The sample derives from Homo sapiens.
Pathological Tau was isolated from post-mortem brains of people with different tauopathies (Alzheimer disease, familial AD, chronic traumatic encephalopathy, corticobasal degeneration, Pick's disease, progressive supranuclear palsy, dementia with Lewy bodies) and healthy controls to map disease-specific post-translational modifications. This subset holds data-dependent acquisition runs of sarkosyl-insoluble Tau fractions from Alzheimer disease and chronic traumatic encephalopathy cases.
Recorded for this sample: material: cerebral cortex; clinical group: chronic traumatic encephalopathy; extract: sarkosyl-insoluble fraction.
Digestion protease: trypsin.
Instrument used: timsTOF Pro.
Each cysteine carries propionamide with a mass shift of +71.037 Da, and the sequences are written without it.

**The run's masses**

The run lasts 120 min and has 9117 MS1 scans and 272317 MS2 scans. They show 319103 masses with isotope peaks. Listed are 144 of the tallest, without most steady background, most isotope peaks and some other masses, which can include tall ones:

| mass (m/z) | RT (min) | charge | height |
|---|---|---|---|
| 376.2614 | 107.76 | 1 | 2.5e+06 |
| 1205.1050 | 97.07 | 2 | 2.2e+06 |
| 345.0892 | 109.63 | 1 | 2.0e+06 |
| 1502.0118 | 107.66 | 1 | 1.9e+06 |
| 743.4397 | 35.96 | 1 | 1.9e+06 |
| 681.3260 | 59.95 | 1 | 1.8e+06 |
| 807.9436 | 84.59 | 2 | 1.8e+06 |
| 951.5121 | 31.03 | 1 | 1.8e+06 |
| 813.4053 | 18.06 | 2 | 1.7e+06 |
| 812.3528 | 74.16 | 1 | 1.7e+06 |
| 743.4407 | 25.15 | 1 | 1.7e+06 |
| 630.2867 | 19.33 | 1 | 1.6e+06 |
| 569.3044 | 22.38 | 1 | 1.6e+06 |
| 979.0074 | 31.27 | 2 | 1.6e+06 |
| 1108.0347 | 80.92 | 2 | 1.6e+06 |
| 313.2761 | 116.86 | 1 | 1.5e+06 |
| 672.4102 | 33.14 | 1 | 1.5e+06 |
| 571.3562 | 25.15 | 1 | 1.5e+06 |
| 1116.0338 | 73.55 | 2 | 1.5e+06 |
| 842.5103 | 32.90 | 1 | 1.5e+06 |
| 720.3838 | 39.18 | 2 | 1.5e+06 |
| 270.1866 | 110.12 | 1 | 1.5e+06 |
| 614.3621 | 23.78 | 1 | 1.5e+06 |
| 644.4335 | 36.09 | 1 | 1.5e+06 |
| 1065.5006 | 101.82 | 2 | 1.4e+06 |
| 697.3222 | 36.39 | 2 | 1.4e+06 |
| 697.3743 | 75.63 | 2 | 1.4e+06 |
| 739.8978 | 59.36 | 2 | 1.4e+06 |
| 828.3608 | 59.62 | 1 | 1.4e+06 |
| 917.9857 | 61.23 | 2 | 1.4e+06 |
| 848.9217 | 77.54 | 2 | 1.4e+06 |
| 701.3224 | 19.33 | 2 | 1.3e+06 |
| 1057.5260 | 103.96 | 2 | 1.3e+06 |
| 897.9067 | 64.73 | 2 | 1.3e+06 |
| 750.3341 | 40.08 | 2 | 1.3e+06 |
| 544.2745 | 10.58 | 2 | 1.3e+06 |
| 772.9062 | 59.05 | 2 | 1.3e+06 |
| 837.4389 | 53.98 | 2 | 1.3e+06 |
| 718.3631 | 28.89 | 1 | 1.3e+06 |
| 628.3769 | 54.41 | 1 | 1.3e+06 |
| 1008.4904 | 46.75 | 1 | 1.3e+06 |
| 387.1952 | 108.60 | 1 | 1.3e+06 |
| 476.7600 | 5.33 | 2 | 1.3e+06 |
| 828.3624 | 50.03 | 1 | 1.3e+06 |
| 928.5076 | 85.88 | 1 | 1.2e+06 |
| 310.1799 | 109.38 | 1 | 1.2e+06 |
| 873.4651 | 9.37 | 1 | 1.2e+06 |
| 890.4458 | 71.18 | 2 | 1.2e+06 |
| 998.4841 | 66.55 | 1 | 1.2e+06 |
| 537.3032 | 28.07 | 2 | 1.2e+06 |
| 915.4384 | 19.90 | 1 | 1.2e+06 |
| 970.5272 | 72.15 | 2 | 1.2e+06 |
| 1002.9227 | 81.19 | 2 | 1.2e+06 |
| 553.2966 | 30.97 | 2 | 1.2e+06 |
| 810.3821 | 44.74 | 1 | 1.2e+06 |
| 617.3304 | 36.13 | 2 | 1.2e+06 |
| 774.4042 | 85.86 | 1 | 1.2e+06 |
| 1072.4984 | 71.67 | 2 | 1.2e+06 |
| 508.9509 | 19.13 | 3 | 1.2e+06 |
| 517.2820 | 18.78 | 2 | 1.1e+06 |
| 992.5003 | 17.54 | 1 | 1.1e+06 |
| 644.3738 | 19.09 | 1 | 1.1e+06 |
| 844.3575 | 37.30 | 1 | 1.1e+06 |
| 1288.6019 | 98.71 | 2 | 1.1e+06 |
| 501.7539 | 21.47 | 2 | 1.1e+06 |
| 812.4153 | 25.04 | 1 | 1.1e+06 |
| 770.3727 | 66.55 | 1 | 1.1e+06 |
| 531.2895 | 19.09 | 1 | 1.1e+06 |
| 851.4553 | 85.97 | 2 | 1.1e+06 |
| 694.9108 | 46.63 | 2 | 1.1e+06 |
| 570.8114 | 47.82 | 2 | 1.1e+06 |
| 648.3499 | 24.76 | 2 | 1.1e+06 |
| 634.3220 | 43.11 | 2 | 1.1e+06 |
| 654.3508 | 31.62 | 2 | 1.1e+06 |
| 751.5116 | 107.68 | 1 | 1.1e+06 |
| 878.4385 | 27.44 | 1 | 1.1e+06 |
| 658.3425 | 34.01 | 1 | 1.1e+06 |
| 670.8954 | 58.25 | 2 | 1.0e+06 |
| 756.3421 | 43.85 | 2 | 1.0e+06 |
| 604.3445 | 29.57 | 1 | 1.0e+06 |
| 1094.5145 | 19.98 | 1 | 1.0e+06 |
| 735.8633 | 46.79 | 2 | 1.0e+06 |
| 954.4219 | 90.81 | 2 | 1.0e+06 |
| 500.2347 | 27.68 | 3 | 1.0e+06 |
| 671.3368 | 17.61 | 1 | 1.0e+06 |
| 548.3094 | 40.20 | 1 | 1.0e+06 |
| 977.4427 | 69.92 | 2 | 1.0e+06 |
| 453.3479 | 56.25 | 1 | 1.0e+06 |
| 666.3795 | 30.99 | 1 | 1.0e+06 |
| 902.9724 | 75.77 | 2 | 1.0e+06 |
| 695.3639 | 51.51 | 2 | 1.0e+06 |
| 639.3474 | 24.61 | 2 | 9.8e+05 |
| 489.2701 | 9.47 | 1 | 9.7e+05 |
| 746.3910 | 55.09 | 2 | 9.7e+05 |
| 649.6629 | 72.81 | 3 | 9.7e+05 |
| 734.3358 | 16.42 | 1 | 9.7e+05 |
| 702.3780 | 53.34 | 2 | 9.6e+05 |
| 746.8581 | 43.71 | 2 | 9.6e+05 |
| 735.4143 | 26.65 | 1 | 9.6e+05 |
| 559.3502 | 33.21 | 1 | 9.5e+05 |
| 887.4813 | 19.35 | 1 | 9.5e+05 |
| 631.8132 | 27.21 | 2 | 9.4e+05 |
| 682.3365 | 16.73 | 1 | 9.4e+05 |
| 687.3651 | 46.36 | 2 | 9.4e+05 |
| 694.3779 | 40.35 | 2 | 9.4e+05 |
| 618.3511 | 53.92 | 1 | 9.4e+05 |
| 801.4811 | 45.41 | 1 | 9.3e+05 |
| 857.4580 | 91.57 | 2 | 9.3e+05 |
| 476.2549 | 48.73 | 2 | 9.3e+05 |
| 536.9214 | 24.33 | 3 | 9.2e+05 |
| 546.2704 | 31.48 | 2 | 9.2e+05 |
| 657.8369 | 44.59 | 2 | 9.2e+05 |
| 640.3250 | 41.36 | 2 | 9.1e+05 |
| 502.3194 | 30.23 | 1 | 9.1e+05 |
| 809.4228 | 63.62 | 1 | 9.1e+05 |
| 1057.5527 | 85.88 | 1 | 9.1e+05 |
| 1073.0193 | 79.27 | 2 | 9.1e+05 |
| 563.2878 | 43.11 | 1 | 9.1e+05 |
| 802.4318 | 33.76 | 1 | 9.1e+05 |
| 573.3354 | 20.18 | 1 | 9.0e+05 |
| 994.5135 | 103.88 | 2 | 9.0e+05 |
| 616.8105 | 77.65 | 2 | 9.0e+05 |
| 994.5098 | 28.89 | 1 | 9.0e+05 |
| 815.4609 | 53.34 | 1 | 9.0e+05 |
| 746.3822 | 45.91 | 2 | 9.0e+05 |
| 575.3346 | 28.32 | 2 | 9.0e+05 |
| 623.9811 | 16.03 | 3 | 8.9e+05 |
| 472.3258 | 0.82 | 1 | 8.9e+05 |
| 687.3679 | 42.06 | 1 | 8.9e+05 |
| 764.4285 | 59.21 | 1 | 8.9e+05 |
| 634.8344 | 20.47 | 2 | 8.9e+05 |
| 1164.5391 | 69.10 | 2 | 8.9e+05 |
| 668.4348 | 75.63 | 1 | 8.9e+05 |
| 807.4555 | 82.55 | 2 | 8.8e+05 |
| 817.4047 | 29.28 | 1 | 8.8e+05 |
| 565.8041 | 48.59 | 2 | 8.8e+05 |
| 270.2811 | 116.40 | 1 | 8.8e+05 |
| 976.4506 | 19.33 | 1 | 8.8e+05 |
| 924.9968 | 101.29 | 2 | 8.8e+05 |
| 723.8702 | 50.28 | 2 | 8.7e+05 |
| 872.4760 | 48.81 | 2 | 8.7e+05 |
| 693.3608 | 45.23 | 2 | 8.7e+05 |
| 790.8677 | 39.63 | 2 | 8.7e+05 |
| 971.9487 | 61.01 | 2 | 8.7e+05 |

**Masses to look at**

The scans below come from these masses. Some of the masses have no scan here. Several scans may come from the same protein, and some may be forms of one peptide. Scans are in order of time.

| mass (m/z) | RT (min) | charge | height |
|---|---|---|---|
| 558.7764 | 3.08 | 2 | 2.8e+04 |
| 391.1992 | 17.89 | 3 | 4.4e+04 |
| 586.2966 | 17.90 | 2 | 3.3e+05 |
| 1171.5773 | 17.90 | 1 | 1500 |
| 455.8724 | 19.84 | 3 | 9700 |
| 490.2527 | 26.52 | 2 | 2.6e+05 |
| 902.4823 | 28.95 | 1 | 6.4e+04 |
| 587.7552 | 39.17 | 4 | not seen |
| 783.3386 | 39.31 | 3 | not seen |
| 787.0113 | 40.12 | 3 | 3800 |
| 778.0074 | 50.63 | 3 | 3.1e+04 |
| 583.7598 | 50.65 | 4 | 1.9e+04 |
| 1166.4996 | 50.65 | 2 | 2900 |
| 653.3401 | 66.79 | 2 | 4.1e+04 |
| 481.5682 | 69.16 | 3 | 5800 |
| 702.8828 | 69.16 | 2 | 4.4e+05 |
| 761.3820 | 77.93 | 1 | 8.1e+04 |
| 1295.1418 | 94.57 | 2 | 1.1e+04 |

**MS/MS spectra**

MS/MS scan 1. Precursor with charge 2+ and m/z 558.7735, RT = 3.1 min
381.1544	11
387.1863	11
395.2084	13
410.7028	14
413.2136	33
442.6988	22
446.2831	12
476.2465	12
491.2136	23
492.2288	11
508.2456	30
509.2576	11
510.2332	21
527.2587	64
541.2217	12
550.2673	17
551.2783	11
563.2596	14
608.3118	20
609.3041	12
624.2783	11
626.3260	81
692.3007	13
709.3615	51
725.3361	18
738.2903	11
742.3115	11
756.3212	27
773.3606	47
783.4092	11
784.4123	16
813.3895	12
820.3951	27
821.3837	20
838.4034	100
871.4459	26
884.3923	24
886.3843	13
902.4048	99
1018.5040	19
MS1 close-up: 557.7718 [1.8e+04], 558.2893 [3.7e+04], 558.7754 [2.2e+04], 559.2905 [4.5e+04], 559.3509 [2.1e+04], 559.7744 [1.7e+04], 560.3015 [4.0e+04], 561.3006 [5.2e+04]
Annotation: 413.2136 y(3) +HEK; 527.2587 y(4) +N; 626.3260 y(5) +V; 773.3606 y(6) +M[+15.9949]; 387.1863 y(6)++; 902.4048 y(7) +E; 508.2456 y(8)++ +L; 491.2136 b(4); 395.2084 y(3)-H2O; 510.2332 y(4)-NH3; 608.3118 y(5)-H2O; 609.3041 y(5)-NH3; 709.3615 y(6)-CH4SO; 838.4034 y(7)-CH4SO; 884.3923 y(7)-H2O; 442.6988 y(7)-H2O++; 476.2465 y(8)-CH4SO++; 381.1544 int. NHE
Proposed peptide: TLEM[+15.9949]VNHEK
Confidence: 99%
From: Neurofilament medium polypeptide (NEFM, P07197)

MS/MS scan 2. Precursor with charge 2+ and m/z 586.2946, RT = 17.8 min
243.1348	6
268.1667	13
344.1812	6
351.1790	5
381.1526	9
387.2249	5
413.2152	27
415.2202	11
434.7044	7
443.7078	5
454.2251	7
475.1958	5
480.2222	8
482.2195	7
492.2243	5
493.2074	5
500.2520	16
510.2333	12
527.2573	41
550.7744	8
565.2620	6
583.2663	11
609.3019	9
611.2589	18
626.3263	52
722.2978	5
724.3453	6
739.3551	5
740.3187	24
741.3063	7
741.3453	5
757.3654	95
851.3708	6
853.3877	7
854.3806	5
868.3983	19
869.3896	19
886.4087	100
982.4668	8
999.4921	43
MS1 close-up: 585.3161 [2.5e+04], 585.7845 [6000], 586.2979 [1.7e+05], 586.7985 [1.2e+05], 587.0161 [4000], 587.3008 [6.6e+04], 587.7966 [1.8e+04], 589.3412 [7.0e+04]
Against scan 1, this peptide measures about 55.04 Da heavier. The peaks in common include that scan's y(3), y(4) and y(5).
Annotation: 413.2152 y(3) +HEK; 527.2573 y(4) +N; 626.3263 y(5) +V; 757.3654 y(6) +M; 886.4087 y(7) +E; 443.7078 y(7)++; 999.4921 y(8) +L; 500.2520 y(8)++; 550.7744 y(9)++ +T; 415.2202 b(4); 510.2333 y(4)-NH3; 609.3019 y(5)-NH3; 739.3551 y(6)-H2O; 868.3983 y(7)-H2O; 869.3896 y(7)-NH3; 434.7044 y(7)-H2O++; 982.4668 y(8)-NH3; 268.1667 b(3)-H2O; 387.2249 a(4); 243.1348 int. LE; 344.1812 int. TLE; 351.1790 int. VNH; 381.1526 int. NHE; 480.2222 int. VNHE; 482.2195 int. MVNH
Proposed peptide: ATLEMVNHEK
Confidence: 99%
From: Neurofilament medium polypeptide (NEFM, P07197)

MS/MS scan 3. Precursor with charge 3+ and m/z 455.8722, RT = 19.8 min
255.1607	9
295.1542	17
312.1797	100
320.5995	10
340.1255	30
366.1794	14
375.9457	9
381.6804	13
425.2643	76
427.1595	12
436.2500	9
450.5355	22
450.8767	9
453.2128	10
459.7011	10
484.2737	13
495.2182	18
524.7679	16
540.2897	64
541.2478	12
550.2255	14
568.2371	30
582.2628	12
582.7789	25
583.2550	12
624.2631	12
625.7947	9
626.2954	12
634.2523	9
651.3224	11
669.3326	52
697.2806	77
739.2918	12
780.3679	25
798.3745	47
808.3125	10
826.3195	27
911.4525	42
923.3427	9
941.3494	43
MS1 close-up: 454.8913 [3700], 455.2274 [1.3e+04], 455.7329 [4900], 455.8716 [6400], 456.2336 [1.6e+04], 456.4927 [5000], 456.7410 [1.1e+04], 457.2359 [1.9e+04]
Annotation: 312.1797 y(2) +HR; 425.2643 y(3) +I; 540.2897 y(4) +D; 669.3326 y(5) +E; 798.3745 y(6) +E; 911.4525 y(7) +L; 524.7679 y(8)++ +H; 625.7947 y(10)++ +SD; 568.2371 b(5); 697.2806 b(6) +E; 826.3195 b(7) +E; 941.3494 b(8) +D; 295.1542 y(2)-NH3; 651.3224 y(5)-H2O; 780.3679 y(6)-H2O; 550.2255 b(5)-H2O; 808.3125 b(7)-H2O; 923.3427 b(8)-H2O; 340.1255 int. SDH; 366.1794 int. DHL; 453.2128 int. SDHL; 495.2182 int. DHLE; 626.2954 y(10)++ iso1
Proposed peptide: DSDHLEEDIHR
Confidence: 99%
From: Neurofilament medium polypeptide (NEFM, P07197)

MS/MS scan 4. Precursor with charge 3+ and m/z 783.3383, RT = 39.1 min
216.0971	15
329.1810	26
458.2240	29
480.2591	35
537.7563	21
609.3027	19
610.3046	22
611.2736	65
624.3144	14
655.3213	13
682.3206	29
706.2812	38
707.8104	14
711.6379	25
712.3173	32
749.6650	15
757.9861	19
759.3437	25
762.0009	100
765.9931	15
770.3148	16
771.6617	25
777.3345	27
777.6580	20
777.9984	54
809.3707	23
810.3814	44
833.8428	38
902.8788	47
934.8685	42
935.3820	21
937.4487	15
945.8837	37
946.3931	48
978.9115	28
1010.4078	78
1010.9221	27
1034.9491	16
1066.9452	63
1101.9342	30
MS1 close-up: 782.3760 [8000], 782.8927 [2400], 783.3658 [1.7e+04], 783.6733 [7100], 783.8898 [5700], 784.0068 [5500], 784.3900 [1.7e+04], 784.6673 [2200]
Annotation: 480.2591 y(3) +WFK; 609.3027 y(4) +E; 809.3707 y(6) +AE; 937.4487 y(7) +Q; 537.7563 y(8)++ +H; 611.2736 y(9)++ +M[+15.9949]; 833.8428 y(13)++; 945.8837 y(15)++ +SH; 1010.4078 y(16)++ +E; 1066.9452 y(17)++ +L; 711.6379 y(17)+++; 216.0971 b(2) +SQ; 329.1810 b(3) +L; 458.2240 b(4) +E; 682.3206 b(6) +SH; 706.2812 b(12)++; 770.3148 b(13)++ +Q; 934.8685 b(16)++ +AEE; 1034.9491 y(17)-CH4SO++; 762.0009 precursor-CH4SO+++; 777.3345 precursor-H2O+++; 777.6580 precursor-NH3+++; 946.3931 y(15)++ iso1
Proposed peptide: SQLESHSDQN[+0.9840]M[+15.9949]HQAEEWFK
Confidence: 85%
Competing matches: SQLESHSDQ[+0.9840]NM[+15.9949]HQAEEWFK (confidence 10%)
From: Neurofilament medium polypeptide (NEFM, P07197)

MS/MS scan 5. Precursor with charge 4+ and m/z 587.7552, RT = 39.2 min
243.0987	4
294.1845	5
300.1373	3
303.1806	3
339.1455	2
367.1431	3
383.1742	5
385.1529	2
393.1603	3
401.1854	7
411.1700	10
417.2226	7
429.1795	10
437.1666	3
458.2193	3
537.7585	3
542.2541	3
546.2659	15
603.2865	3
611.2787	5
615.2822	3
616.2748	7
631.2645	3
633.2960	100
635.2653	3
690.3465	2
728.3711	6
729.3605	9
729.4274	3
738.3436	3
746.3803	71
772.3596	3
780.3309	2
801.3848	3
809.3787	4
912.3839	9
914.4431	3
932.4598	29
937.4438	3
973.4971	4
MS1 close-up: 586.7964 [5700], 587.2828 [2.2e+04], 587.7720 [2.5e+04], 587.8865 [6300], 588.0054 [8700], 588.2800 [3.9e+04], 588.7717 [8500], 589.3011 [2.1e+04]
Annotation: 294.1845 y(2) +FK; 738.3436 y(5) +EEW; 809.3787 y(6) +A; 937.4438 y(7) +Q; 537.7585 y(8)++ +H; 611.2787 y(9)++ +M[+15.9949]; 458.2193 b(4)
Proposed peptide: SQLESHSDQN[+0.9840]M[+15.9949]HQAEEWFK
Confidence: 50%
Competing matches: SQLESHSDQNM[+15.9949]HQAEEWFK selected as M+1 (confidence 20%); SQLESHSDQ[+0.9840]NM[+15.9949]HQAEEWFK (confidence 10%); SQ[+0.9840]LESHSDQNM[+15.9949]HQAEEWFK (confidence 10%)
From: Neurofilament medium polypeptide (NEFM, P07197)

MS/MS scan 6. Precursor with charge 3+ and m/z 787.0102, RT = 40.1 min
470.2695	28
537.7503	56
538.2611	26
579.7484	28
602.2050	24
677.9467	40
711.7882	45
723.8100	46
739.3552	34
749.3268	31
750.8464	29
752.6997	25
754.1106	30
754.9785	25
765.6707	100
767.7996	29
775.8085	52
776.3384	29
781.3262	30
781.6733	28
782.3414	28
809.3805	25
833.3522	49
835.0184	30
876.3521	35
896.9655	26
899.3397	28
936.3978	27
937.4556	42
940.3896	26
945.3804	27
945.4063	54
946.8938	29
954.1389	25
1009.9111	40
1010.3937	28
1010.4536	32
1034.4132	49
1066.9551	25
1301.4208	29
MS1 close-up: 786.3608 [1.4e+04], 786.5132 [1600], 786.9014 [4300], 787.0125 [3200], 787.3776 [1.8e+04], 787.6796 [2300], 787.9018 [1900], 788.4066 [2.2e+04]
Annotation: 809.3805 y(6); 937.4556 y(7) +Q; 537.7503 y(8)++ +H; 711.7882 b(12)++; 775.8085 b(13)++ +Q; 940.3896 b(16)++ +AEE; 781.3262 precursor-NH3+++
Proposed peptide: [+27.9949]-SQLESHSDQNMHQAEEWFK
Confidence: 10%
Competing matches: SQLES[+27.9949]HSDQNMHQAEEWFK (confidence 5%); S[+27.9949]QLESHSDQNMHQAEEWFK (confidence 5%); SQLESHS[+27.9949]DQNMHQAEEWFK (confidence 5%)
From: Neurofilament medium polypeptide (NEFM, P07197), if the peptide is right

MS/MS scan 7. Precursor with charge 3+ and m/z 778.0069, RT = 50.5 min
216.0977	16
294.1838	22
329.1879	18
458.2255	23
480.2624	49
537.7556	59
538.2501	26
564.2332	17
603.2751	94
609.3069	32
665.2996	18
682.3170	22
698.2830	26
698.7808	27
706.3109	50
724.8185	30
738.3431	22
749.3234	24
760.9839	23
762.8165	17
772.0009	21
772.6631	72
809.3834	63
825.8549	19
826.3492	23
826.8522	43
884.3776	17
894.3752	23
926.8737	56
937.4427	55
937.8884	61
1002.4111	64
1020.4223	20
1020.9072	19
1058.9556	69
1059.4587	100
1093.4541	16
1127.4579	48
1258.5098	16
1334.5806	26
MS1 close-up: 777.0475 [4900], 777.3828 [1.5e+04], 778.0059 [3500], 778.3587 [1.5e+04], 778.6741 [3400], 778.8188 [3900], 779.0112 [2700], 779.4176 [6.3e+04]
Relative to scan 4, the neutral mass is about 15.99 Da lighter. The peaks in common include that scan's b(3), b(4), b(6), y(3), y(4), y(6), y(7) and y(8)++. Moved by the same mass, divided by the ion's charge: scan 4's b(12)++ to 698.2830, b(16)++ to 926.8737, y(9)++ to 603.2751, y(13)++ to 825.8549, y(15)++ to 937.8884.
Annotation: 294.1838 y(2) +FK; 480.2624 y(3) +W; 609.3069 y(4) +E; 738.3431 y(5) +E; 809.3834 y(6) +A; 937.4427 y(7) +Q; 537.7556 y(8)++ +H; 603.2751 y(9)++ +M; 724.8185 y(11)++ +QN[+0.9840]; 825.8549 y(13)++ +SD; 894.3752 y(14)++ +H; 937.8884 y(15)++ +S; 1002.4111 y(16)++ +E; 1058.9556 y(17)++ +L; 706.3109 y(17)+++; 216.0977 b(2) +SQ; 329.1879 b(3) +L; 458.2255 b(4) +E; 682.3170 b(6) +SH; 884.3776 b(8) +SD; 1127.4579 b(10) +QN[+0.9840]; 564.2332 b(10)++; 1258.5098 b(11) +M; 698.2830 b(12)++ +H; 926.8737 b(16)++; 1093.4541 b(18)++ +WF; 665.2996 b(6)-NH3; 772.0009 precursor-H2O+++; 698.7808 b(12)++ iso1; 826.3492 y(13)++ iso1; 826.8522 y(13)++ iso2; 1059.4587 y(17)++ iso1
Proposed peptide: SQLESHSDQN[+0.9840]MHQAEEWFK
Confidence: 90%
Competing matches: SQLESHSDQ[+0.9840]NMHQAEEWFK (confidence 5%)
From: Neurofilament medium polypeptide (NEFM, P07197)

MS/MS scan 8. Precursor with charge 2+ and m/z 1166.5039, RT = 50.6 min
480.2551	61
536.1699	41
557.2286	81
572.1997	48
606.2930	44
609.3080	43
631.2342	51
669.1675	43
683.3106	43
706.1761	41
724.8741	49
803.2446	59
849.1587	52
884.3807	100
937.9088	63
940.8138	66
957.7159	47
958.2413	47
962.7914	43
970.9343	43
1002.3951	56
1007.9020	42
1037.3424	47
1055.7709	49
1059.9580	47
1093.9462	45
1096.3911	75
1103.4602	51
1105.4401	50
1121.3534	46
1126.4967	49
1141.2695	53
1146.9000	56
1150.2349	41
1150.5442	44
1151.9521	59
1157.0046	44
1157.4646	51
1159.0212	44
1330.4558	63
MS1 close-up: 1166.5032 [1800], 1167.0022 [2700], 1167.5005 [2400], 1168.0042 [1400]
Annotation: none
Proposed peptide: unknown

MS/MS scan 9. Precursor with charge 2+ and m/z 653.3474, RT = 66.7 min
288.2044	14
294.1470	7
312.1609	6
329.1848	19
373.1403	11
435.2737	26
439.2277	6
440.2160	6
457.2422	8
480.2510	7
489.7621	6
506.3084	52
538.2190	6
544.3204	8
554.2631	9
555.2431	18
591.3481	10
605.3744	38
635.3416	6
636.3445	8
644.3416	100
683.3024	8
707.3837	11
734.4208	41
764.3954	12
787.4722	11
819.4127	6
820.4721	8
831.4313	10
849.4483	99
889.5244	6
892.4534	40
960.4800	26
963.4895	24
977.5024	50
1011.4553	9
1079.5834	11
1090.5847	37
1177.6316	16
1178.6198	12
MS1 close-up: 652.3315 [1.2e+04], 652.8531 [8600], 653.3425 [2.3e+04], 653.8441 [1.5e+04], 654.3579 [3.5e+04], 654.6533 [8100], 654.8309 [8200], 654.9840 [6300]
Annotation: 288.2044 y(2) +LR; 435.2737 y(3) +F; 506.3084 y(4) +A; 605.3744 y(5) +V; 734.4208 y(6) +E; 849.4483 y(7) +D; 977.5024 y(8) +Q; 1090.5847 y(9) +L; 1177.6316 y(10) +S; 329.1848 b(3) +QSL; 457.2422 b(4) +Q; 831.4313 y(7)-H2O; 960.4800 y(8)-NH3; 480.2510 y(8)-H2O++; 312.1609 b(3)-NH3; 439.2277 b(4)-H2O; 440.2160 b(4)-NH3; 554.2631 b(5)-H2O; 555.2431 b(5)-NH3; 683.3024 b(6)-H2O; 644.3416 precursor-H2O++
Proposed peptide: QSLQDEVAFLR
Confidence: 99%
From: Neurofilament medium polypeptide (NEFM, P07197)

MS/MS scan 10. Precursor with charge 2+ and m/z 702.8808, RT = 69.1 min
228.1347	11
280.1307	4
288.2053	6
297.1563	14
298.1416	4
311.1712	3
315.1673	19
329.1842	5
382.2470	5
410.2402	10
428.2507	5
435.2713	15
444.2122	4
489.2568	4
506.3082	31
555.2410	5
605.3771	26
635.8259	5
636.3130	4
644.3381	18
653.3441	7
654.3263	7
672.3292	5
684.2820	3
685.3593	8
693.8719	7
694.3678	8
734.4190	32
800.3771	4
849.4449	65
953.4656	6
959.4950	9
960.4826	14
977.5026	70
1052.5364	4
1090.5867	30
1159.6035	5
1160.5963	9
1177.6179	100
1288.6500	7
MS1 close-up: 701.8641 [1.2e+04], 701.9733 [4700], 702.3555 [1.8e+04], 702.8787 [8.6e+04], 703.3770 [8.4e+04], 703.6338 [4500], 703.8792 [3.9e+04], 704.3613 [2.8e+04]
Against scan 9, the neutral mass is about 99.07 Da heavier. Shared peaks include that scan's y(3), y(4), y(5), y(6), y(7), y(8), y(9) and y(10). Moved by the same mass: scan 9's b(3) to 428.2507 (b(4) here).
Annotation: 288.2053 y(2) +LR; 435.2713 y(3) +F; 506.3082 y(4) +A; 605.3771 y(5) +V; 734.4190 y(6) +E; 849.4449 y(7) +D; 977.5026 y(8) +Q; 489.2568 y(8)++; 1090.5867 y(9) +L; 1177.6179 y(10) +S; 653.3441 y(11)++ +Q; 228.1347 b(2) +VQ; 315.1673 b(3) +S; 428.2507 b(4) +L; 800.3771 b(7) +QDE; 959.4950 y(8)-H2O; 960.4826 y(8)-NH3; 1159.6035 y(10)-H2O; 1160.5963 y(10)-NH3; 1288.6500 y(11)-NH3; 644.3381 y(11)-H2O++; 297.1563 b(3)-H2O; 298.1416 b(3)-NH3; 410.2402 b(4)-H2O; 953.4656 b(9)-NH3; 693.8719 precursor-H2O++; 694.3678 precursor-NH3++; 311.1712 int. QSL-H2O; 329.1842 int. QSL; 444.2122 int. SLQD
Proposed peptide: VQSLQDEVAFLR
Confidence: 99%
From: Neurofilament medium polypeptide (NEFM, P07197)

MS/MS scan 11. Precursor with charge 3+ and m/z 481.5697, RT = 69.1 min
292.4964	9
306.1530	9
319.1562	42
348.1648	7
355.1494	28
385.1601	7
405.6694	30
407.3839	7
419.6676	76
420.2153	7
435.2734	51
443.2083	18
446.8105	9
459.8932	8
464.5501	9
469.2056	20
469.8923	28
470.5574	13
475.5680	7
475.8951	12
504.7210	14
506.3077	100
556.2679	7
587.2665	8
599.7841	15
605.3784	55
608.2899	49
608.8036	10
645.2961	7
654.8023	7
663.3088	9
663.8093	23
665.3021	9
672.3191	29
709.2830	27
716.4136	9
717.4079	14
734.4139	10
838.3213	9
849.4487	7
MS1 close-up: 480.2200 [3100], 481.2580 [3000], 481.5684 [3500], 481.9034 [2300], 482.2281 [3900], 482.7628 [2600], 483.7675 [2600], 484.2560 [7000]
Relative to scan 10, the neutral mass is about 37.94 Da heavier. The peaks in common include that scan's y(3), y(4), y(5) and y(6). Shifted by that mass, divided by the ion's charge: that scan's b(7) to 838.3213, y(11)++ to 672.3191.
Annotation: 435.2734 y(3) +FLR; 506.3077 y(4) +A; 605.3784 y(5) +V; 734.4139 y(6) +E; 608.2899 y(10)++; 672.3191 y(11)++ +Q; 709.2830 b(6); 838.3213 b(7) +E; 716.4136 y(6)-H2O; 556.2679 y(9)-NH3++; 599.7841 y(10)-NH3++; 663.3088 y(11)-H2O++; 663.8093 y(11)-NH3++; 475.5680 precursor-H2O+++; 475.8951 precursor-NH3+++
Proposed peptide: VQSLQDEVAFLR + a calcium ion in place of two protons (+37.947 Da) (site open)
Confidence: 90%
From: Neurofilament medium polypeptide (NEFM, P07197)

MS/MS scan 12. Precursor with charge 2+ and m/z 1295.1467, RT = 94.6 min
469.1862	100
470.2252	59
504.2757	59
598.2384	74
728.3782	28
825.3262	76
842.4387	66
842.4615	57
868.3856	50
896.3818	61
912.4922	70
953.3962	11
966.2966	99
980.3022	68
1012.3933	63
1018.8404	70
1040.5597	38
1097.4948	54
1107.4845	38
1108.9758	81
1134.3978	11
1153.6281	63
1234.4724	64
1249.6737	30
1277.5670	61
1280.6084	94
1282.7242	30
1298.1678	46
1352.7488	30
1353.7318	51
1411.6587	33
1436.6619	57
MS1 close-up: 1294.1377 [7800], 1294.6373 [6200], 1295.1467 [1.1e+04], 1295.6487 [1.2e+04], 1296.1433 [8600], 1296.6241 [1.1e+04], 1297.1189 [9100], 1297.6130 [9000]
Annotation: 504.2757 y(4); 912.4922 y(8); 1040.5597 y(9) +Q; 1153.6281 y(10) +I; 1352.7488 y(12) +AQ; 825.3262 b(7); 896.3818 b(8) +A; 1436.6619 b(13); 868.3856 a(8)
Proposed peptide: SNHEEEVADLLAQIQASHITVER
Confidence: 90%
From: Neurofilament medium polypeptide (NEFM, P07197)

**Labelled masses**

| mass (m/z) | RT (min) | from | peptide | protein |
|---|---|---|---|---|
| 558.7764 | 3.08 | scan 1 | TLEM[+15.9949]VNHEK | NEFM |
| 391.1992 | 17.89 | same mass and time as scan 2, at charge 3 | ATLEMVNHEK | NEFM |
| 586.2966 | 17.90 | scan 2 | ATLEMVNHEK | NEFM |
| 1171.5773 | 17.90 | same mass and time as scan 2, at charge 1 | ATLEMVNHEK | NEFM |
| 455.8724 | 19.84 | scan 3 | DSDHLEEDIHR | NEFM |
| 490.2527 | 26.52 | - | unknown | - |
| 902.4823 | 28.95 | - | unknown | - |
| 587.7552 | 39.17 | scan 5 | SQLESHSDQN[+0.9840]M[+15.9949]HQAEEWFK (modification uncertain) | NEFM |
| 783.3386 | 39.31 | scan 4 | SQLESHSDQN[+0.9840]M[+15.9949]HQAEEWFK (site uncertain) | NEFM |
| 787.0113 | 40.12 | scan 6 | [+27.9949]-SQLESHSDQNMHQAEEWFK (only a guess) | NEFM, if the peptide is right |
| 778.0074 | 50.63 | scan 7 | SQLESHSDQN[+0.9840]MHQAEEWFK (site uncertain) | NEFM |
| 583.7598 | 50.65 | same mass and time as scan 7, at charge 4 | SQLESHSDQN[+0.9840]MHQAEEWFK (site uncertain) | NEFM |
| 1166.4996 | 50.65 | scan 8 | unknown | - |
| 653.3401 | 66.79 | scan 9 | QSLQDEVAFLR | NEFM |
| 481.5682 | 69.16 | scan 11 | VQSLQDEVAFLR + a calcium ion in place of two protons (+37.947 Da) (site open) | NEFM |
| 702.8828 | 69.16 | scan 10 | VQSLQDEVAFLR | NEFM |
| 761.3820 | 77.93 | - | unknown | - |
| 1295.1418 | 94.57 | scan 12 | SNHEEEVADLLAQIQASHITVER | NEFM |

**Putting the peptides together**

- Scans 1, 2, 3, 4, 5, 7, 9, 10, 11 and 12: 7 peptides of Neurofilament medium polypeptide (NEFM, P07197). These scans cover residues 159-168, 174-184, 224-258 and 275-293 of its 916 residues. Scan 6 may belong here too.